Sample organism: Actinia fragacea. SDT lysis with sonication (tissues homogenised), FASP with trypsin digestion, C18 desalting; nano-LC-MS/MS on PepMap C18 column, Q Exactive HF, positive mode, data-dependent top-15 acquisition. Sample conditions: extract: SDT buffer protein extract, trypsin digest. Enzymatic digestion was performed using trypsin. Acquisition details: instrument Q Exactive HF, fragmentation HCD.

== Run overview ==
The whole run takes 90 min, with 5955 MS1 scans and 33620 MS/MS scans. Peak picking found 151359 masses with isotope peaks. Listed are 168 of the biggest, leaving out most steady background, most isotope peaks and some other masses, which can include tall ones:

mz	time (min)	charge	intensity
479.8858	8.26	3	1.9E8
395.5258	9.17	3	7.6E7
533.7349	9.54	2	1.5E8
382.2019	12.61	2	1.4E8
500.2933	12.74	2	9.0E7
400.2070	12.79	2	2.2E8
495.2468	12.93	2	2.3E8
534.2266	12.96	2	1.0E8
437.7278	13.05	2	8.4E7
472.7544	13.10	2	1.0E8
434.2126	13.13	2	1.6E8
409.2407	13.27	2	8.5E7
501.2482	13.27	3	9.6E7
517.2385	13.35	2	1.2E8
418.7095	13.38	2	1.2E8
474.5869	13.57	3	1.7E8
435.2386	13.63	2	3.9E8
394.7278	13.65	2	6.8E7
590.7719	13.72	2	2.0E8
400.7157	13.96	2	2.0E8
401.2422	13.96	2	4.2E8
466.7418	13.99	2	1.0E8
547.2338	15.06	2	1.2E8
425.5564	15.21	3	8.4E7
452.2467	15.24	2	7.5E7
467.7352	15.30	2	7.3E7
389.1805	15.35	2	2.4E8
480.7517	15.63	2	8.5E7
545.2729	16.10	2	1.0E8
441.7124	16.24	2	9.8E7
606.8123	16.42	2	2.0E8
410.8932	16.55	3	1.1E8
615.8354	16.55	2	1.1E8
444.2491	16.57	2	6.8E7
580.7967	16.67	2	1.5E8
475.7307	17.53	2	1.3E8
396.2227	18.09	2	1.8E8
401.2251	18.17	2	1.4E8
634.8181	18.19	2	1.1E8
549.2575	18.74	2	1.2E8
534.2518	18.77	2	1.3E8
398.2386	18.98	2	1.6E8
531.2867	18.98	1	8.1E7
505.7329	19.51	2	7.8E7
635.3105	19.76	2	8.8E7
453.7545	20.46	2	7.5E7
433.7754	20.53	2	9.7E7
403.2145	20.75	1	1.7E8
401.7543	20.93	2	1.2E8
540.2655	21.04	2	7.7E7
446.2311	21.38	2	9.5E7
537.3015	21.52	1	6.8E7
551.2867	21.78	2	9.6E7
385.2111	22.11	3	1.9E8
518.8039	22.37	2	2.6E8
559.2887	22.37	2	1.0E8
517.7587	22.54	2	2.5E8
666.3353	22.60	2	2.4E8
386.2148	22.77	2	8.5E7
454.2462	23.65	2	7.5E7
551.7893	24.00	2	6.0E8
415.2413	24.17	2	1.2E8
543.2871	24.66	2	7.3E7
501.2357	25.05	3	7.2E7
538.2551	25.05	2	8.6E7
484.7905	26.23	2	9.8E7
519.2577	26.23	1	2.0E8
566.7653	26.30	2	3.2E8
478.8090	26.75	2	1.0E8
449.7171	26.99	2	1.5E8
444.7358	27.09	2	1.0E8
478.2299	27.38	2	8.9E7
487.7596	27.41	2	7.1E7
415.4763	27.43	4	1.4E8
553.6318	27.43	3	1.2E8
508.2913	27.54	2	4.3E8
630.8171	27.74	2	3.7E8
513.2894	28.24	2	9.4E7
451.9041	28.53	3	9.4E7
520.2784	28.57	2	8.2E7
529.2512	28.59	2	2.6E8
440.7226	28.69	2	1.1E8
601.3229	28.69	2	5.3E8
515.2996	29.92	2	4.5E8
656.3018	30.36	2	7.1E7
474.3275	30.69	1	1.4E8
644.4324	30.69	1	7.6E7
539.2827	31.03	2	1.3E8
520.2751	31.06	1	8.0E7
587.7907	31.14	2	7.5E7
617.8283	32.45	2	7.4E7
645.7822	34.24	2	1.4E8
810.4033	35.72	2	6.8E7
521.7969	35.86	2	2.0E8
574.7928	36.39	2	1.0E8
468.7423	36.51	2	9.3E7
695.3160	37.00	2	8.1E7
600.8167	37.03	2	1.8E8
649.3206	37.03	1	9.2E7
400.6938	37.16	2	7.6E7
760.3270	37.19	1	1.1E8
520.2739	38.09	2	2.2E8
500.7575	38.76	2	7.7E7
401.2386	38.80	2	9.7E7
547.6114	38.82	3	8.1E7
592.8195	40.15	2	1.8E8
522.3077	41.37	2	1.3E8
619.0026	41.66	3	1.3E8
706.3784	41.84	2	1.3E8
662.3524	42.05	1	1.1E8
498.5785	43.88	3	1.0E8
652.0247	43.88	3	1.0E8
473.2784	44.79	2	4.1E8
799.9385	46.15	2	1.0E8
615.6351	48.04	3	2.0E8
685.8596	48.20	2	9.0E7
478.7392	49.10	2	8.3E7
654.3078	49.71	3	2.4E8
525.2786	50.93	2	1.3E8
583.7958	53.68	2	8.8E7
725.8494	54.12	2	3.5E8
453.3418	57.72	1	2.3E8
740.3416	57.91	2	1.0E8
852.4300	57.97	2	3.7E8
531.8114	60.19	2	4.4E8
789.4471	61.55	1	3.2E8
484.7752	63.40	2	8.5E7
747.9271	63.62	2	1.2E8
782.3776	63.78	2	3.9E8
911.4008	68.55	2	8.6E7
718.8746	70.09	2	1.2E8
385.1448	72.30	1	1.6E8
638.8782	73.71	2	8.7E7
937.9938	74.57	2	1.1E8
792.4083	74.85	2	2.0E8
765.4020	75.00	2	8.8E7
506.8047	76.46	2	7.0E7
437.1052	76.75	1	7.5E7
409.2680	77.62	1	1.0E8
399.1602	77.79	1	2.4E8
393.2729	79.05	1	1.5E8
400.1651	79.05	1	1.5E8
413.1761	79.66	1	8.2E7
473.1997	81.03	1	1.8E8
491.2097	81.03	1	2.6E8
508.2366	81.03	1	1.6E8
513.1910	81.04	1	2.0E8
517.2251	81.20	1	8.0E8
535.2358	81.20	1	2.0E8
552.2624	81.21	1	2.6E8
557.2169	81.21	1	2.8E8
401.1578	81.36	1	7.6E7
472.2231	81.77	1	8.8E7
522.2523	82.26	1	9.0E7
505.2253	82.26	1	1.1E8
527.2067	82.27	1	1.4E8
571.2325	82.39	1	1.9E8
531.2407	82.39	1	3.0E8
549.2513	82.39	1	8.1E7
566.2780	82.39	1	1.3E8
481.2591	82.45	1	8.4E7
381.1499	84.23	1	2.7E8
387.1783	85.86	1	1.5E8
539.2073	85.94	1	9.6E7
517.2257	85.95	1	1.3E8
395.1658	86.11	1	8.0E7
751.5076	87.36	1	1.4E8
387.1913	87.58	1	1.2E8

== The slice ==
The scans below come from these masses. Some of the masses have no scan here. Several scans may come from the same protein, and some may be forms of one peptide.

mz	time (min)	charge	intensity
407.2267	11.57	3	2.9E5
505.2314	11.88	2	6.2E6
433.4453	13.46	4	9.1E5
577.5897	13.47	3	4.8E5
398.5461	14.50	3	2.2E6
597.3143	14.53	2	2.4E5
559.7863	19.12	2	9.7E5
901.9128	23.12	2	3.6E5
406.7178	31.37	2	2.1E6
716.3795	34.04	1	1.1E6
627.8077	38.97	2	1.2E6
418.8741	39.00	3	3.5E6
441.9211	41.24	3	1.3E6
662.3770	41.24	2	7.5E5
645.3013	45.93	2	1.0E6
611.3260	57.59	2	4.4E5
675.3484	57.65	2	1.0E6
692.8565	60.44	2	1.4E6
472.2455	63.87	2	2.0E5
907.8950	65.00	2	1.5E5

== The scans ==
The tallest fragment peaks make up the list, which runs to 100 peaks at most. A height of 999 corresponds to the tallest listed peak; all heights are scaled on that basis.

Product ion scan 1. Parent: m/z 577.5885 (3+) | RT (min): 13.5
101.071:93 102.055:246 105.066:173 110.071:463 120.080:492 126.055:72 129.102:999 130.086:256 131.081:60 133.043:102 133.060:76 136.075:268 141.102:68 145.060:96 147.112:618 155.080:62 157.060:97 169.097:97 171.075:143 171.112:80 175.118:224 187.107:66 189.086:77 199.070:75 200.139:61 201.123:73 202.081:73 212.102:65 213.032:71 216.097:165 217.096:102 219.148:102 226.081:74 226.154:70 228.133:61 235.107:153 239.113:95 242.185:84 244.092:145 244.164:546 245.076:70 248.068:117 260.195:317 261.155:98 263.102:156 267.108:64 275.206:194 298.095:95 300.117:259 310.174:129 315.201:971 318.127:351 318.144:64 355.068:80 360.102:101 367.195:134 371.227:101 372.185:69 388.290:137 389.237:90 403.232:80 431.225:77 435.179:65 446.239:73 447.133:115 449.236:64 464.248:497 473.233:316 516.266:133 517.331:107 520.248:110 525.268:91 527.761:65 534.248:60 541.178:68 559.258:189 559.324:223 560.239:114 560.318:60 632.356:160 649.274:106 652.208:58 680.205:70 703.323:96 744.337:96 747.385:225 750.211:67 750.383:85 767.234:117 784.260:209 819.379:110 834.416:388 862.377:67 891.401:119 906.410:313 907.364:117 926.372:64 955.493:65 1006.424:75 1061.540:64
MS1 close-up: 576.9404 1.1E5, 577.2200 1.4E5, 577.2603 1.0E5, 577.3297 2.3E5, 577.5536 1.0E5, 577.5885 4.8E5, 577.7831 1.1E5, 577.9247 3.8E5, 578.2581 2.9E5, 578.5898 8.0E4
Ions assigned:
102.055  imm E
110.071  imm H
129.102  y1-H2O
130.086  y1-NH3
133.043  imm C(cam)
147.112  y1
216.097  a2
226.081  b2-H2O
244.092  b2
275.206  y2
360.102  internal DDE
371.227  internal ELK
388.290  y3
447.133  internal SDDE
517.331  y4
541.178  b4
632.356  y5
652.208  b5-H2O
744.337  y12++
747.385  y6
767.234  b6-NH3
784.260  b6
834.416  y7
1061.540  y9
Candidates:
- NEC[Carbamidomethyl]HENLSDDELKK [0.99]

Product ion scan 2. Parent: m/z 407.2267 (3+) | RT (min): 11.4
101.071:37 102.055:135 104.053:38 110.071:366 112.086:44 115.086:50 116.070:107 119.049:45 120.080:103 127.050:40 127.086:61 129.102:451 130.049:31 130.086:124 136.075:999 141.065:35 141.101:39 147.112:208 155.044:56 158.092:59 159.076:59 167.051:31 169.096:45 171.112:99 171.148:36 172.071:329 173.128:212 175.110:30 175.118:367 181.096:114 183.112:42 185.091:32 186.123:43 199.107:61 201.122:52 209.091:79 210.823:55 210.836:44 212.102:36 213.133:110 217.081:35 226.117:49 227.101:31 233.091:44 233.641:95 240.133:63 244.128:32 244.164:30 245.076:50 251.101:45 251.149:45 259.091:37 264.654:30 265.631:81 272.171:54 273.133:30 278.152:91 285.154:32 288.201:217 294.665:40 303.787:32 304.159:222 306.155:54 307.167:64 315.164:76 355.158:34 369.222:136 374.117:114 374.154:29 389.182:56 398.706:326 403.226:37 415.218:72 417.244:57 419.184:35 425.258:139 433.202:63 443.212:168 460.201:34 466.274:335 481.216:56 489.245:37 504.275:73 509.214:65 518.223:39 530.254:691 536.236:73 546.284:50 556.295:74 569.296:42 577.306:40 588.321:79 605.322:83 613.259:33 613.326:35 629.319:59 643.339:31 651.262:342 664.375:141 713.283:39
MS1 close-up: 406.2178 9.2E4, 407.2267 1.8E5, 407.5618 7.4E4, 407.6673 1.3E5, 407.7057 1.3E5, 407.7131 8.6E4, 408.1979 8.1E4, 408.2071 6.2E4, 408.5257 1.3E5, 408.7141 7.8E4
Ions assigned:
110.071  imm H
112.086  imm R-NH3
141.101  a2
158.092  y1-NH3
169.096  b2
175.118  y1
233.641  y4++
272.171  y2
306.155  b3
369.222  y3
415.218  a4
443.212  b4
466.274  y4
556.295  b5
664.375  y6
Candidates:
- PAHHLPTPPPR [0.99]

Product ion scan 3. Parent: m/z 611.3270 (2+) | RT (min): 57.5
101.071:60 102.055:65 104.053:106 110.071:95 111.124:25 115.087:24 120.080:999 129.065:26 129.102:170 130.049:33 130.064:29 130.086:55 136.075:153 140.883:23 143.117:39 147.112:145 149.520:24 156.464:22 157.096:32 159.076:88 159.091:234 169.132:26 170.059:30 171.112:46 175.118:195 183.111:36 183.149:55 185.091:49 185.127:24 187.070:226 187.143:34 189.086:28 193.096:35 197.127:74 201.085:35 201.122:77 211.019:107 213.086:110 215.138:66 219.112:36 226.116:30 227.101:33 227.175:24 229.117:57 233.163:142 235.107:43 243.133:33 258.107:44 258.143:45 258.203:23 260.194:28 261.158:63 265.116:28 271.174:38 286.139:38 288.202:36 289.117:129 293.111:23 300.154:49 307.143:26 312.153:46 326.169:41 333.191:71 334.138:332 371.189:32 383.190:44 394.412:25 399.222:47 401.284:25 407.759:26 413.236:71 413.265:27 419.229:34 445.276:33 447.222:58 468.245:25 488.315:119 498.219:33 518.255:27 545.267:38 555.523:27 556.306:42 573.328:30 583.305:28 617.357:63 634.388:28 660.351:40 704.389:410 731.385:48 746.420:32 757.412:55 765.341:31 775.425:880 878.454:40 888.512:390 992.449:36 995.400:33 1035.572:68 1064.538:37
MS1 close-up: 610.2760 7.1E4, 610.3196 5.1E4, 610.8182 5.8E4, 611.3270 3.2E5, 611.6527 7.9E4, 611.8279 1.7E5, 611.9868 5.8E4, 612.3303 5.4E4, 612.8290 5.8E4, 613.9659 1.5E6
Ions assigned:
102.055  imm E
120.080  imm F
159.076  a2
175.118  y1
183.111  internal SL-H2O
185.127  internal LA
187.070  b2
201.122  internal SL
219.112  internal AF
227.175  internal LI
233.163  internal FL-CO
261.158  internal FL
271.174  y2-NH3
288.202  y2
334.138  b3
401.284  y3
419.229  a4
447.222  b4
488.315  y4
518.255  b5
617.357  y5
704.389  y6
757.412  y7-H2O
775.425  y7
888.512  y8
1035.572  y9
Candidates:
- DAFLASESLIR [0.99]

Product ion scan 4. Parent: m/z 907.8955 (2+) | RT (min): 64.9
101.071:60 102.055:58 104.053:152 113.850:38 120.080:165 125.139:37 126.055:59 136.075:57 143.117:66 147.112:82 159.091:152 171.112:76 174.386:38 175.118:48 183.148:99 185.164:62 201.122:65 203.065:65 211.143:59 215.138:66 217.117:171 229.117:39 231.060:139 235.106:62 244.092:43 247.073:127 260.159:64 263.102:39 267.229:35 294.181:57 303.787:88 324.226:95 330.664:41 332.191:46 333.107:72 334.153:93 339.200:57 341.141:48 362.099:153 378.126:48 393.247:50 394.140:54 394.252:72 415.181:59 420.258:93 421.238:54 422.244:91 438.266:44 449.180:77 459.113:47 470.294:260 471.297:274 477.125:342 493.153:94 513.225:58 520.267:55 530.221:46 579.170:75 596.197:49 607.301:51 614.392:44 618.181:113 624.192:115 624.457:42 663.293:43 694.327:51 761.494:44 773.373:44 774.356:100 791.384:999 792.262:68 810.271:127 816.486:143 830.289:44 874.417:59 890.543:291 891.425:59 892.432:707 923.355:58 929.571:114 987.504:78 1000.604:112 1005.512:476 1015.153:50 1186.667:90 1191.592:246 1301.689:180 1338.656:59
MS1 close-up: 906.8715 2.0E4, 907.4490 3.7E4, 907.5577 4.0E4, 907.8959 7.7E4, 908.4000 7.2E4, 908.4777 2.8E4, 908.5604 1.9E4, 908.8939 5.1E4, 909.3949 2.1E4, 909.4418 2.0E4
Ions assigned:
104.053  imm M
120.080  imm F
147.112  y1
159.091  imm W
203.065  a2
215.138  internal LT
231.060  b2
235.106  internal DF-CO
247.073  internal DM
263.102  internal DF
332.191  y3
334.153  internal FW
362.099  b3
394.140  internal MDF
449.180  internal DFW
459.113  b4-H2O
477.125  b4
520.267  y5
596.197  a5
607.301  y6
624.192  b5
694.327  y7
773.373  y8-H2O
774.356  y8-NH3
791.384  y8
792.262  b6-H2O
810.271  b6
874.417  y9-H2O
892.432  y9
923.355  b7
987.504  y10-H2O
1005.512  y10
1191.592  y11
1338.656  y12
Candidates:
- DDMDFWLTPSSSTANK [0.99]

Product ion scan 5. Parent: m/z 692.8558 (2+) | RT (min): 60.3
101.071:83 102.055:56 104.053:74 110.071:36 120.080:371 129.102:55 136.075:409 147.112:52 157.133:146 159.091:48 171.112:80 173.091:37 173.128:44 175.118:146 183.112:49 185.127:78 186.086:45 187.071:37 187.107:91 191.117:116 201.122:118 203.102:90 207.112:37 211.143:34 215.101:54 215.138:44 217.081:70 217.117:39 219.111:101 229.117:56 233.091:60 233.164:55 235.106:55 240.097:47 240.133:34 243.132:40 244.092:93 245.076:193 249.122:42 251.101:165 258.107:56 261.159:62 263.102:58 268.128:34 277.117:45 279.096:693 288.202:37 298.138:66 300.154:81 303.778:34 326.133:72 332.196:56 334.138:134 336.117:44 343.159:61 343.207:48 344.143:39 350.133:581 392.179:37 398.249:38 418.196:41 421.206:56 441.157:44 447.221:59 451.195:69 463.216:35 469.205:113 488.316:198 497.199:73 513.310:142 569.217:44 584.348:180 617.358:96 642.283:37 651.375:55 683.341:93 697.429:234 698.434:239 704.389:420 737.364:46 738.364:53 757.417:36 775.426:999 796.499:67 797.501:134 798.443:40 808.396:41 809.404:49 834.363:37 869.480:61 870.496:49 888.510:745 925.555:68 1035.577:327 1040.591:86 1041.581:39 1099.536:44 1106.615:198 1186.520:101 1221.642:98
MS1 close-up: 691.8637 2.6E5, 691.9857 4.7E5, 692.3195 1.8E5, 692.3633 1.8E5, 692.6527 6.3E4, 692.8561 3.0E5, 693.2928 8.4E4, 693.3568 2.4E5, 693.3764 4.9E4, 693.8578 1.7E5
Relative to scan 3, the neutral mass is about 163.06 Da heavier. Recurring here: scan 3's y1, y2, y4, y5, y6, y7, y8 and y9. Shifted by that mass: that scan's b2 to 350.133 (b3 here), b3 to 497.199 (b4 here).
Ions assigned:
102.055  imm E
120.080  imm F
136.075  imm Y
157.133  internal LA-CO
173.128  internal SL-CO
175.118  y1
183.112  internal SL-H2O
185.127  internal LA
187.071  internal DA
191.117  internal AF-CO
201.122  internal SL
217.081  internal SE
219.111  internal AF
233.164  internal FL-CO
251.101  a2
261.159  internal FL
279.096  b2
288.202  y2
332.196  internal AFL
334.138  internal DAF
350.133  b3
447.221  internal DAFL
469.205  a4
488.316  y4
497.199  b4
617.358  y5
704.389  y6
757.417  y7-H2O
775.426  y7
870.496  y8-H2O
888.510  y8
1035.577  y9
1106.615  y10
1221.642  y11
Candidates:
- YDAFLASESLIR [0.99]

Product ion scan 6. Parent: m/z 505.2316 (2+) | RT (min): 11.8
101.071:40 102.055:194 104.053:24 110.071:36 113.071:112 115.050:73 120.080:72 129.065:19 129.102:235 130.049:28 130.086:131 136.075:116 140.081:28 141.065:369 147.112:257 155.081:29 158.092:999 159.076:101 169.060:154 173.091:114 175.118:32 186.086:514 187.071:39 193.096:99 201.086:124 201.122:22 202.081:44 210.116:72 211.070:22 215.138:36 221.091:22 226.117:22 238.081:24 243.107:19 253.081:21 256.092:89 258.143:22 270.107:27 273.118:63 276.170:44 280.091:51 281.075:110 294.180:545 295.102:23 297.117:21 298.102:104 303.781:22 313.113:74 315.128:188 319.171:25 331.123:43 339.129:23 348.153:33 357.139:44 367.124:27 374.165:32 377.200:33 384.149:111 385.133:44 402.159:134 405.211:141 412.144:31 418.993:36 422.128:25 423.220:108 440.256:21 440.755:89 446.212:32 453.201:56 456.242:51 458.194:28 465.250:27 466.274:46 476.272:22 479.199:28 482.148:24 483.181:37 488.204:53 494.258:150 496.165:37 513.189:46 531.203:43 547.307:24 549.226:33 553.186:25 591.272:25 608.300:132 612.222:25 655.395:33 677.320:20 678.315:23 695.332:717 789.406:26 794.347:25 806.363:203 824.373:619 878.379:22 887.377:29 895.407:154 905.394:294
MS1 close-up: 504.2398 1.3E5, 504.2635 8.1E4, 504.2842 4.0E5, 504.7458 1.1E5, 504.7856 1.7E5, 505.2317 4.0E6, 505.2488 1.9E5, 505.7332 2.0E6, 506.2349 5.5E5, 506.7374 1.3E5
Ions assigned:
102.055  imm E
120.080  imm F
129.102  y1-H2O
130.086  y1-NH3
147.112  y1
158.092  a2
169.060  b2-NH3
173.091  internal AE-CO
186.086  b2
201.086  internal AE
202.081  internal SN
273.118  internal SNA
276.170  y2-H2O
294.180  y2
297.117  b3-H2O
298.102  b3-NH3
313.113  internal ESN-H2O
315.128  b3
331.123  internal ESN
348.153  internal AEF
374.165  a4
384.149  b4-H2O
385.133  b4-NH3
402.159  b4
405.211  y3-H2O
423.220  y3
494.258  y4
591.272  y5-NH3
608.300  y5
677.320  y6-H2O
695.332  y6
806.363  y7-H2O
824.373  y7
878.379  y8-NH3
895.407  y8
Candidates:
- NAESNAEFK [0.99]

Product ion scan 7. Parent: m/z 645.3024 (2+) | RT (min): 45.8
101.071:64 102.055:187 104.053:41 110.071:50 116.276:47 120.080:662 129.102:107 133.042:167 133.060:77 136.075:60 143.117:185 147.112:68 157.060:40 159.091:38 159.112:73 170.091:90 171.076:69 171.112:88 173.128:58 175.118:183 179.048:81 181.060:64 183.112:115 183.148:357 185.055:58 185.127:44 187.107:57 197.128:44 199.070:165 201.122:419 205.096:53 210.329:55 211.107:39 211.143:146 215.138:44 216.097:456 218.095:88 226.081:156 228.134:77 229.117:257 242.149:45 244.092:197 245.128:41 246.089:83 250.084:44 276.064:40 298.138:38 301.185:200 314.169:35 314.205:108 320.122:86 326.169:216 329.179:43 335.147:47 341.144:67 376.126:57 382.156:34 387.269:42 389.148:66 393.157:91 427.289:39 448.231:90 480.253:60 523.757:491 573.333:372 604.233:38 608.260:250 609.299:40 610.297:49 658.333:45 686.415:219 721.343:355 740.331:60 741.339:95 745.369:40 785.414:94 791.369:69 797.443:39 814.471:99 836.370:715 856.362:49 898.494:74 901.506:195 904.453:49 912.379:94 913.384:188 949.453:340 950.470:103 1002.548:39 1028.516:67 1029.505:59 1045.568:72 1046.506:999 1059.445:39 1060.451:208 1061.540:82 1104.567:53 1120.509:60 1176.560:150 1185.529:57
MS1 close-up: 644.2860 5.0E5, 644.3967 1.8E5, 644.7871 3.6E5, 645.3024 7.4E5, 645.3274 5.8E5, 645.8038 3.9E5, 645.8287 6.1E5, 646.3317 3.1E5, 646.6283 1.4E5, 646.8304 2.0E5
Ions assigned:
102.055  a1
104.053  imm M
175.118  y1
216.097  a2
226.081  b2-H2O
244.092  b2
341.144  b3
387.269  y3
523.757  y9++
573.333  y5
949.453  y8
1046.506  y9
Candidates:
- ENPMMNGEVLR [0.95]

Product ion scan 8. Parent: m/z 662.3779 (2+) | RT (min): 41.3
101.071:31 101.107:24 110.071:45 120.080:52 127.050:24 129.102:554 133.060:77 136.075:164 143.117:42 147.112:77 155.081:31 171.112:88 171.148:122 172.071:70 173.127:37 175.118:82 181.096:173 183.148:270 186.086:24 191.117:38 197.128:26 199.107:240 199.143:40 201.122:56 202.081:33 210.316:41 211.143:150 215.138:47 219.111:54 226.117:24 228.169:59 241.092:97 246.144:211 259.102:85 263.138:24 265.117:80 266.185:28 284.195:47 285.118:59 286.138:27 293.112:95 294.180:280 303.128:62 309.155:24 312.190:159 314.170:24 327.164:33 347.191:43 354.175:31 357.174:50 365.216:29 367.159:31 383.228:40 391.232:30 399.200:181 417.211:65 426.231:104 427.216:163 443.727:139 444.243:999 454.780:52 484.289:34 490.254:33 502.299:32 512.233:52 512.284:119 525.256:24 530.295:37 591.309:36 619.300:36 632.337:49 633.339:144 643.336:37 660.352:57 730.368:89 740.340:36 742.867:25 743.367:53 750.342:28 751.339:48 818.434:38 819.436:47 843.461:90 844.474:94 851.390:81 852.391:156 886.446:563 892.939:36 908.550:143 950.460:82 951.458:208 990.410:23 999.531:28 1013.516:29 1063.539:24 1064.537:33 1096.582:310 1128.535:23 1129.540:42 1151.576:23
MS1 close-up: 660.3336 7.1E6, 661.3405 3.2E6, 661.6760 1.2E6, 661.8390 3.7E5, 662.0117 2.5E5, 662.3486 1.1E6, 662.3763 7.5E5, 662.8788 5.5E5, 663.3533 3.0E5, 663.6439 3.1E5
Ions assigned:
101.107  a1
129.102  y1-H2O
147.112  y1
211.143  b2-NH3
228.169  b2
443.727  y8++
660.352  y6
886.446  y8
999.531  y9
1096.582  y10
Candidates:
- KVPIPEGLDLDK [0.85]

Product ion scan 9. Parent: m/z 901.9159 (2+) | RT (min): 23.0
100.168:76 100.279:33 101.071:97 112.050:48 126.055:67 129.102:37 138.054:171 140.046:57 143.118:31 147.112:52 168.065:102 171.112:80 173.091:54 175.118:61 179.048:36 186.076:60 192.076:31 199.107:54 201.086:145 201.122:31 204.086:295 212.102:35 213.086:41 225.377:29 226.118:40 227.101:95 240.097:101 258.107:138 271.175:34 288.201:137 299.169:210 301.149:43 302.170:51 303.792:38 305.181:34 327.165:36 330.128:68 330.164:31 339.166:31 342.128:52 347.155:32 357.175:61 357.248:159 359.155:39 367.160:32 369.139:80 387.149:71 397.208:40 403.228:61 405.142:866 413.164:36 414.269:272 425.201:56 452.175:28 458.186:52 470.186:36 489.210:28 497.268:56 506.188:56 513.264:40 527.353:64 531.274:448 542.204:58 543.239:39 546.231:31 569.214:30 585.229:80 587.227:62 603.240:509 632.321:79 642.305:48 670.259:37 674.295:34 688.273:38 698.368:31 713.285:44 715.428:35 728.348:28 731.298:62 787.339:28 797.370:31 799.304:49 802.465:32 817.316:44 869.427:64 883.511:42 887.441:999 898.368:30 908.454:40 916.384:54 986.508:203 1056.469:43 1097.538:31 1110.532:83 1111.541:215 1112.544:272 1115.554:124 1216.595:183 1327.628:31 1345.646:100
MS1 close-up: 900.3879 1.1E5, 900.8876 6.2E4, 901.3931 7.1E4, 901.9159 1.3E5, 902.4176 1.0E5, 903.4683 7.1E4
Ions assigned:
101.071  imm Q
129.102  y1-H2O
147.112  y1
173.091  a2
201.086  b2
201.122  y2-NH3
305.181  y3
330.128  b3
330.164  internal TEV
357.175  internal PSAT
359.155  internal QET
369.139  internal EEQ-H2O
387.149  internal EEQ
458.186  b4
513.264  y5-H2O
531.274  y5
569.214  b5-H2O
587.227  b5
632.321  y6
670.259  b6-H2O
688.273  b6
728.348  y14-H2O++
799.304  b7-H2O
817.316  b7
869.427  y9-H2O
887.441  y9
898.368  b8-H2O
916.384  b8
986.508  y10
1097.538  y11-H2O
1115.554  y11
1216.595  y12
1327.628  y13-H2O
1345.646  y13
Candidates:
- AEEQETEVPSATPESAK [0.99]

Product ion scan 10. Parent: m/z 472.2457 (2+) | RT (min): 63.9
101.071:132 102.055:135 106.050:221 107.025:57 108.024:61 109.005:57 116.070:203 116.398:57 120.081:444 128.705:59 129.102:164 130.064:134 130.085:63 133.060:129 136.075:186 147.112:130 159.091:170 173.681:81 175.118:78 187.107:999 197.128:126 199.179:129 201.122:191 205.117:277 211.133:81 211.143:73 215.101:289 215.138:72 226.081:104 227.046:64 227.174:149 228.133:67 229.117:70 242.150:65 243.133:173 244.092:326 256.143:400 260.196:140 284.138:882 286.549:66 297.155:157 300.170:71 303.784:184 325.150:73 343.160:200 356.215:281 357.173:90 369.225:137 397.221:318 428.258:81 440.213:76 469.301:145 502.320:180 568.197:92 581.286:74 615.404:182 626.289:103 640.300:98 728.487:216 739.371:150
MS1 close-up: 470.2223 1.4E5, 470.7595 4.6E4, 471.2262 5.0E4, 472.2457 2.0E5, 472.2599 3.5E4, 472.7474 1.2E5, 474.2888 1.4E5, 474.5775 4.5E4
Ions assigned:
102.055  a1
106.050  y1
159.091  imm W
187.107  y2-H2O
205.117  y2
226.081  b2-H2O
244.092  b2
325.150  b3-H2O
343.160  b3
397.221  internal PWI
440.213  b4
626.289  b5
739.371  b6
Candidates:
- ENVPWIVS [0.99]

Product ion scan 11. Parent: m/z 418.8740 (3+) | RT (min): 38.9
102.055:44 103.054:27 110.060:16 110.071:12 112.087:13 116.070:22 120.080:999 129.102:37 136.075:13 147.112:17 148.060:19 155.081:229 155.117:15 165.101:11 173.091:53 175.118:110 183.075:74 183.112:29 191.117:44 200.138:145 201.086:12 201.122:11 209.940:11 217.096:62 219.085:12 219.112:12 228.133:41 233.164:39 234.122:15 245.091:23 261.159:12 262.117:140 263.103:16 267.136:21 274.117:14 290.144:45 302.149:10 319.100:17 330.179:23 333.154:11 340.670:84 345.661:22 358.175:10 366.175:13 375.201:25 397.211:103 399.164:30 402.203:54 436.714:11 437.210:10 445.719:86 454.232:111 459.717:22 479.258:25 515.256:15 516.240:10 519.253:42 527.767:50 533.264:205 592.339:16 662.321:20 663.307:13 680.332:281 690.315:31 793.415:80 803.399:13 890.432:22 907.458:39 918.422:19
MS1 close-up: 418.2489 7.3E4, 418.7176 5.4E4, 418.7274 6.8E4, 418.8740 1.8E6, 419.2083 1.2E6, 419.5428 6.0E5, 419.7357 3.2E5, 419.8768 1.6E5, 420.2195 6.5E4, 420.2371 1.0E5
Ions assigned:
102.055  a1
112.087  imm R-NH3
120.080  imm F
173.091  a2
175.118  y1
183.075  b2-H2O
191.117  internal AF-CO
200.138  internal NL-CO
201.086  b2
219.112  internal AF
228.133  internal NL
233.164  internal LF-CO
234.122  internal FN-CO
261.159  internal LF
262.117  internal FN
263.103  internal FD
267.136  y4++
290.144  y2
333.154  internal AFN
340.670  y5++
375.201  internal FNL
397.211  y6++
445.719  y7-NH3++
454.232  y7++
515.256  y4-H2O
516.240  y4-NH3
519.253  y8-NH3++
527.767  y8++
533.264  y4
662.321  y5-H2O
663.307  y5-NH3
680.332  y5
793.415  y6
890.432  y7-NH3
907.458  y7
Candidates:
- EAFNLFDKDR [0.99]

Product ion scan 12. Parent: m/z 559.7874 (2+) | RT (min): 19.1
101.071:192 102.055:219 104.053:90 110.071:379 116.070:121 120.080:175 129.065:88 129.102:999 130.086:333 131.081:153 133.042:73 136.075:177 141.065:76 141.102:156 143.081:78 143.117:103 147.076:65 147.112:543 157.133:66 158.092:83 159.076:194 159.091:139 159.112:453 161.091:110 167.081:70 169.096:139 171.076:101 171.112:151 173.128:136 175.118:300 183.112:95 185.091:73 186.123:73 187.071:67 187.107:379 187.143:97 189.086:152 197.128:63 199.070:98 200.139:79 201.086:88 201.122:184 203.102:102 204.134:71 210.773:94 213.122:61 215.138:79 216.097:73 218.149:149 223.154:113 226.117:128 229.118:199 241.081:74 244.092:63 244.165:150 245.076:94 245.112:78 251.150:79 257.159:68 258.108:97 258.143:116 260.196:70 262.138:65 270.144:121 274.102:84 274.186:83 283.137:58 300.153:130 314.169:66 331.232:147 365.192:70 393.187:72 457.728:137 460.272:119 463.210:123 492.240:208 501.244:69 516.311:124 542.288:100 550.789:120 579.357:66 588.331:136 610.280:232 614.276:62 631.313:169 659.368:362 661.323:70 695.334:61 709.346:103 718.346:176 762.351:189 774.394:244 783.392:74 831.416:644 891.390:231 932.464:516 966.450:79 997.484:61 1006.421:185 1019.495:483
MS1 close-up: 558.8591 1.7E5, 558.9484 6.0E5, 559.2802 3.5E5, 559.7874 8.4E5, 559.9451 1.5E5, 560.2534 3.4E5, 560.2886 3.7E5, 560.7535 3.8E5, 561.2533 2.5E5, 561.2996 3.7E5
Ions assigned:
101.071  imm Q
102.055  imm E
129.102  y1-H2O
130.086  y1-NH3
147.112  y1
159.112  a2
169.096  b2-H2O
187.107  b2
200.139  y2-H2O
201.122  y2-NH3
218.149  y2
244.092  internal GDA
270.144  b3-H2O
274.102  internal TGD
314.169  internal ELA
331.232  y3
457.728  y9-H2O++
460.272  y4
501.244  y10-H2O++
588.331  y5
659.368  y6
774.394  y7
831.416  y8
932.464  y9
1019.495  y10
Candidates:
- VSTGDAQELAK [0.99]

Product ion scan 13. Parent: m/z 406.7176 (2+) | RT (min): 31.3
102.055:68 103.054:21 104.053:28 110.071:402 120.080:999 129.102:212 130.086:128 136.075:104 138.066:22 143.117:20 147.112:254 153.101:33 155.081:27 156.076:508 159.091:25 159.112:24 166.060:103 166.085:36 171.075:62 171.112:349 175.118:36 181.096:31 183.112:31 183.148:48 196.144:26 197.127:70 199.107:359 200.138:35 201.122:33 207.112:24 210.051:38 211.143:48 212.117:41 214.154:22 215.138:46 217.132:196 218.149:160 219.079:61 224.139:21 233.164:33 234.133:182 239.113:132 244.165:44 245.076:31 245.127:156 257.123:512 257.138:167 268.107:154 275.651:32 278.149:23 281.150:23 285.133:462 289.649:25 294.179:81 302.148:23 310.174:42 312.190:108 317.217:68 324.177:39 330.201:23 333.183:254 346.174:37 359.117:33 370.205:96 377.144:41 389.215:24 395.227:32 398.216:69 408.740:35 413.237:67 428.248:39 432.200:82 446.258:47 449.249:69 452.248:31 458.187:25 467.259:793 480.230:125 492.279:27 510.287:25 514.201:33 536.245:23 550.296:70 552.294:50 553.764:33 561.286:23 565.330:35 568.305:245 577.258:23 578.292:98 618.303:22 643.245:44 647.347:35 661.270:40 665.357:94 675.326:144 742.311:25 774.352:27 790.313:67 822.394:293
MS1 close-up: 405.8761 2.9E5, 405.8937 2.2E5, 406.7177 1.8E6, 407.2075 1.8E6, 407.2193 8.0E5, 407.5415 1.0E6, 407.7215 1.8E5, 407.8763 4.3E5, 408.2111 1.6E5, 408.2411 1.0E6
Ions assigned:
110.071  imm H
120.080  imm F
138.066  y1-H2O
156.076  y1
171.112  internal PT-CO
181.096  internal PT-H2O
183.148  internal PI-CO
197.127  internal IT-H2O
199.107  internal PT
211.143  internal PI
215.138  internal IT
217.132  a2
234.133  y4++
239.113  y2-H2O
245.127  b2
257.123  y2
275.651  y5-H2O++
294.179  internal TPI-H2O
312.190  internal TPI
324.177  y6-H2O++
333.183  y6++
346.174  b3
370.205  y3
413.237  internal TPIT
449.249  y4-H2O
467.259  y4
510.287  internal PTPIT
550.296  y5-H2O
568.305  y5
647.347  y6-H2O
665.357  y6
Candidates:
- FPTPITH [0.99]

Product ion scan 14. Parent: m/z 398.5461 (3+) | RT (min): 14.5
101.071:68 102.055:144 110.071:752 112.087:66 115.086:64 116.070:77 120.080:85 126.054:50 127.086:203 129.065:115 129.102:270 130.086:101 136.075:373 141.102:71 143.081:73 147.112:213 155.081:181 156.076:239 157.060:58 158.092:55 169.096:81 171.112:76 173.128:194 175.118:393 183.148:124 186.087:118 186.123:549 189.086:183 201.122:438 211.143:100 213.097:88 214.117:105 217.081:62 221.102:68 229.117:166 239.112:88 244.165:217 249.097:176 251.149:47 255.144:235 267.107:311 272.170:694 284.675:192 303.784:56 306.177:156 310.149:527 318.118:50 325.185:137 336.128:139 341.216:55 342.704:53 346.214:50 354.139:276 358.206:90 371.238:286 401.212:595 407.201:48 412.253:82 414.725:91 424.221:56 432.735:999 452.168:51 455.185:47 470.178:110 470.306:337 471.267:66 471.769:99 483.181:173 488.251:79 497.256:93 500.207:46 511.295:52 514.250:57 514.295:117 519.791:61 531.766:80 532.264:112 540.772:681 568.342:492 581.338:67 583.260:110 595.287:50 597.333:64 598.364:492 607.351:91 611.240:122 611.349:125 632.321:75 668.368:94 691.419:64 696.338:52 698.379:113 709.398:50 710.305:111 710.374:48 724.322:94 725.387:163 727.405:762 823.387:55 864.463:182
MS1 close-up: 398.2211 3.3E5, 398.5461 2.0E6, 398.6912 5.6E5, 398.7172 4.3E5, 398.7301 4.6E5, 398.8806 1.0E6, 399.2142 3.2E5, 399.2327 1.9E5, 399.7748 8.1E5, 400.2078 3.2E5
Ions assigned:
101.071  imm Q
102.055  imm E
110.071  imm H
112.087  imm R-NH3
158.092  y1-NH3
173.128  a2
175.118  y1
186.123  y3++
189.086  internal SE-CO
201.122  b2
217.081  internal SE
239.112  internal EH-CO
249.097  internal EH-H2O
255.144  y2-NH3
267.107  internal EH
272.170  y2
336.128  internal SEH-H2O
354.139  internal SEH
371.238  y3
424.221  y7-NH3++
432.735  y7++
470.306  y4
483.181  internal SEHE
488.251  y8-H2O++
497.256  y8++
531.766  y9-H2O++
532.264  y9-NH3++
540.772  y9++
581.338  y5-NH3
598.364  y5
709.398  y6-H2O
710.374  y6-NH3
724.322  b6
727.405  y6
823.387  b7
864.463  y7
Candidates:
- LSEHEQVVPR [0.99]

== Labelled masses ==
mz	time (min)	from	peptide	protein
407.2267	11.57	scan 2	PAHHLPTPPPR	Coiled-coil domain-containing protein CG32809-like isoform X1 (A0A6P8IPC6)
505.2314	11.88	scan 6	NAESNAEFK	Large ribosomal subunit protein uL22 (A0A6P8HZM7)
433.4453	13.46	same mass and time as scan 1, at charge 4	NEC[Carbamidomethyl]HENLSDDELKK	Calmodulin-like isoform X1 (A0A6P8J5S5)
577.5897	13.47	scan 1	NEC[Carbamidomethyl]HENLSDDELKK	Calmodulin-like isoform X1 (A0A6P8J5S5)
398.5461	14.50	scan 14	LSEHEQVVPR	Large ribosomal subunit protein uL22 (A0A6P8HZM7)
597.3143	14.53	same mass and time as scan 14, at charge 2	LSEHEQVVPR	Large ribosomal subunit protein uL22 (A0A6P8HZM7)
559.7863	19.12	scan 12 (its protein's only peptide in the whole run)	VSTGDAQELAK	small monomeric GTPase (A0A6P8GX05) (rests on one peptide)
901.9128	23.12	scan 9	AEEQETEVPSATPESAK	AP-3 complex subunit delta (A0A6P8IID1)
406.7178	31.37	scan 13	FPTPITH	Ribosomal protein (A0A6P8IAQ9)
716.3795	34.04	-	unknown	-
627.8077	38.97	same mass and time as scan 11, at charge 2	EAFNLFDKDR	Calmodulin-like isoform X1 (A0A6P8J5S5)
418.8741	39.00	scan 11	EAFNLFDKDR	Calmodulin-like isoform X1 (A0A6P8J5S5)
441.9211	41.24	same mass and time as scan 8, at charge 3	KVPIPEGLDLDK	AP-3 complex subunit delta (A0A6P8IID1)
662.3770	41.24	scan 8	KVPIPEGLDLDK	AP-3 complex subunit delta (A0A6P8IID1)
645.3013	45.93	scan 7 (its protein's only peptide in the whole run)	ENPMMNGEVLR	3-hydroxyacyl-CoA dehydrogenase type-2 (A0A6P8IUN6) (rests on one peptide)
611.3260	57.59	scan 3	DAFLASESLIR	Ribosomal protein (A0A6P8IAQ9)
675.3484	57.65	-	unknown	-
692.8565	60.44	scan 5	YDAFLASESLIR	Ribosomal protein (A0A6P8IAQ9)
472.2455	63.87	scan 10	ENVPWIVS	Purple acid phosphatase (A0A6P8J307)
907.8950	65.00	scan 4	DDMDFWLTPSSSTANK	AP-3 complex subunit delta (A0A6P8IID1)

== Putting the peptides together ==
- Scans 1 and 11: 2 peptides of Calmodulin-like isoform X1 (LOC116309065, A0A6P8J5S5, Actinia tenebrosa). These scans cover residues 52-61 and 146-159 of its 185 residues.
- Scans 3, 5 and 13: 3 peptides of Ribosomal protein (LOC116298102, A0A6P8IAQ9, Actinia tenebrosa). These scans cover residues 106-117 and 133-139 of its 216 residues.
- Scans 4, 8 and 9: 3 peptides of AP-3 complex subunit delta (LOC116301682, A0A6P8IID1, Actinia tenebrosa). These scans cover residues 595-606 and 910-942 of its 1244 residues.
- Scans 6 and 14: 2 peptides of Large ribosomal subunit protein uL22 (LOC116294631, A0A6P8HZM7, Actinia tenebrosa). These scans cover residues 110-118 and 163-172 of its 196 residues.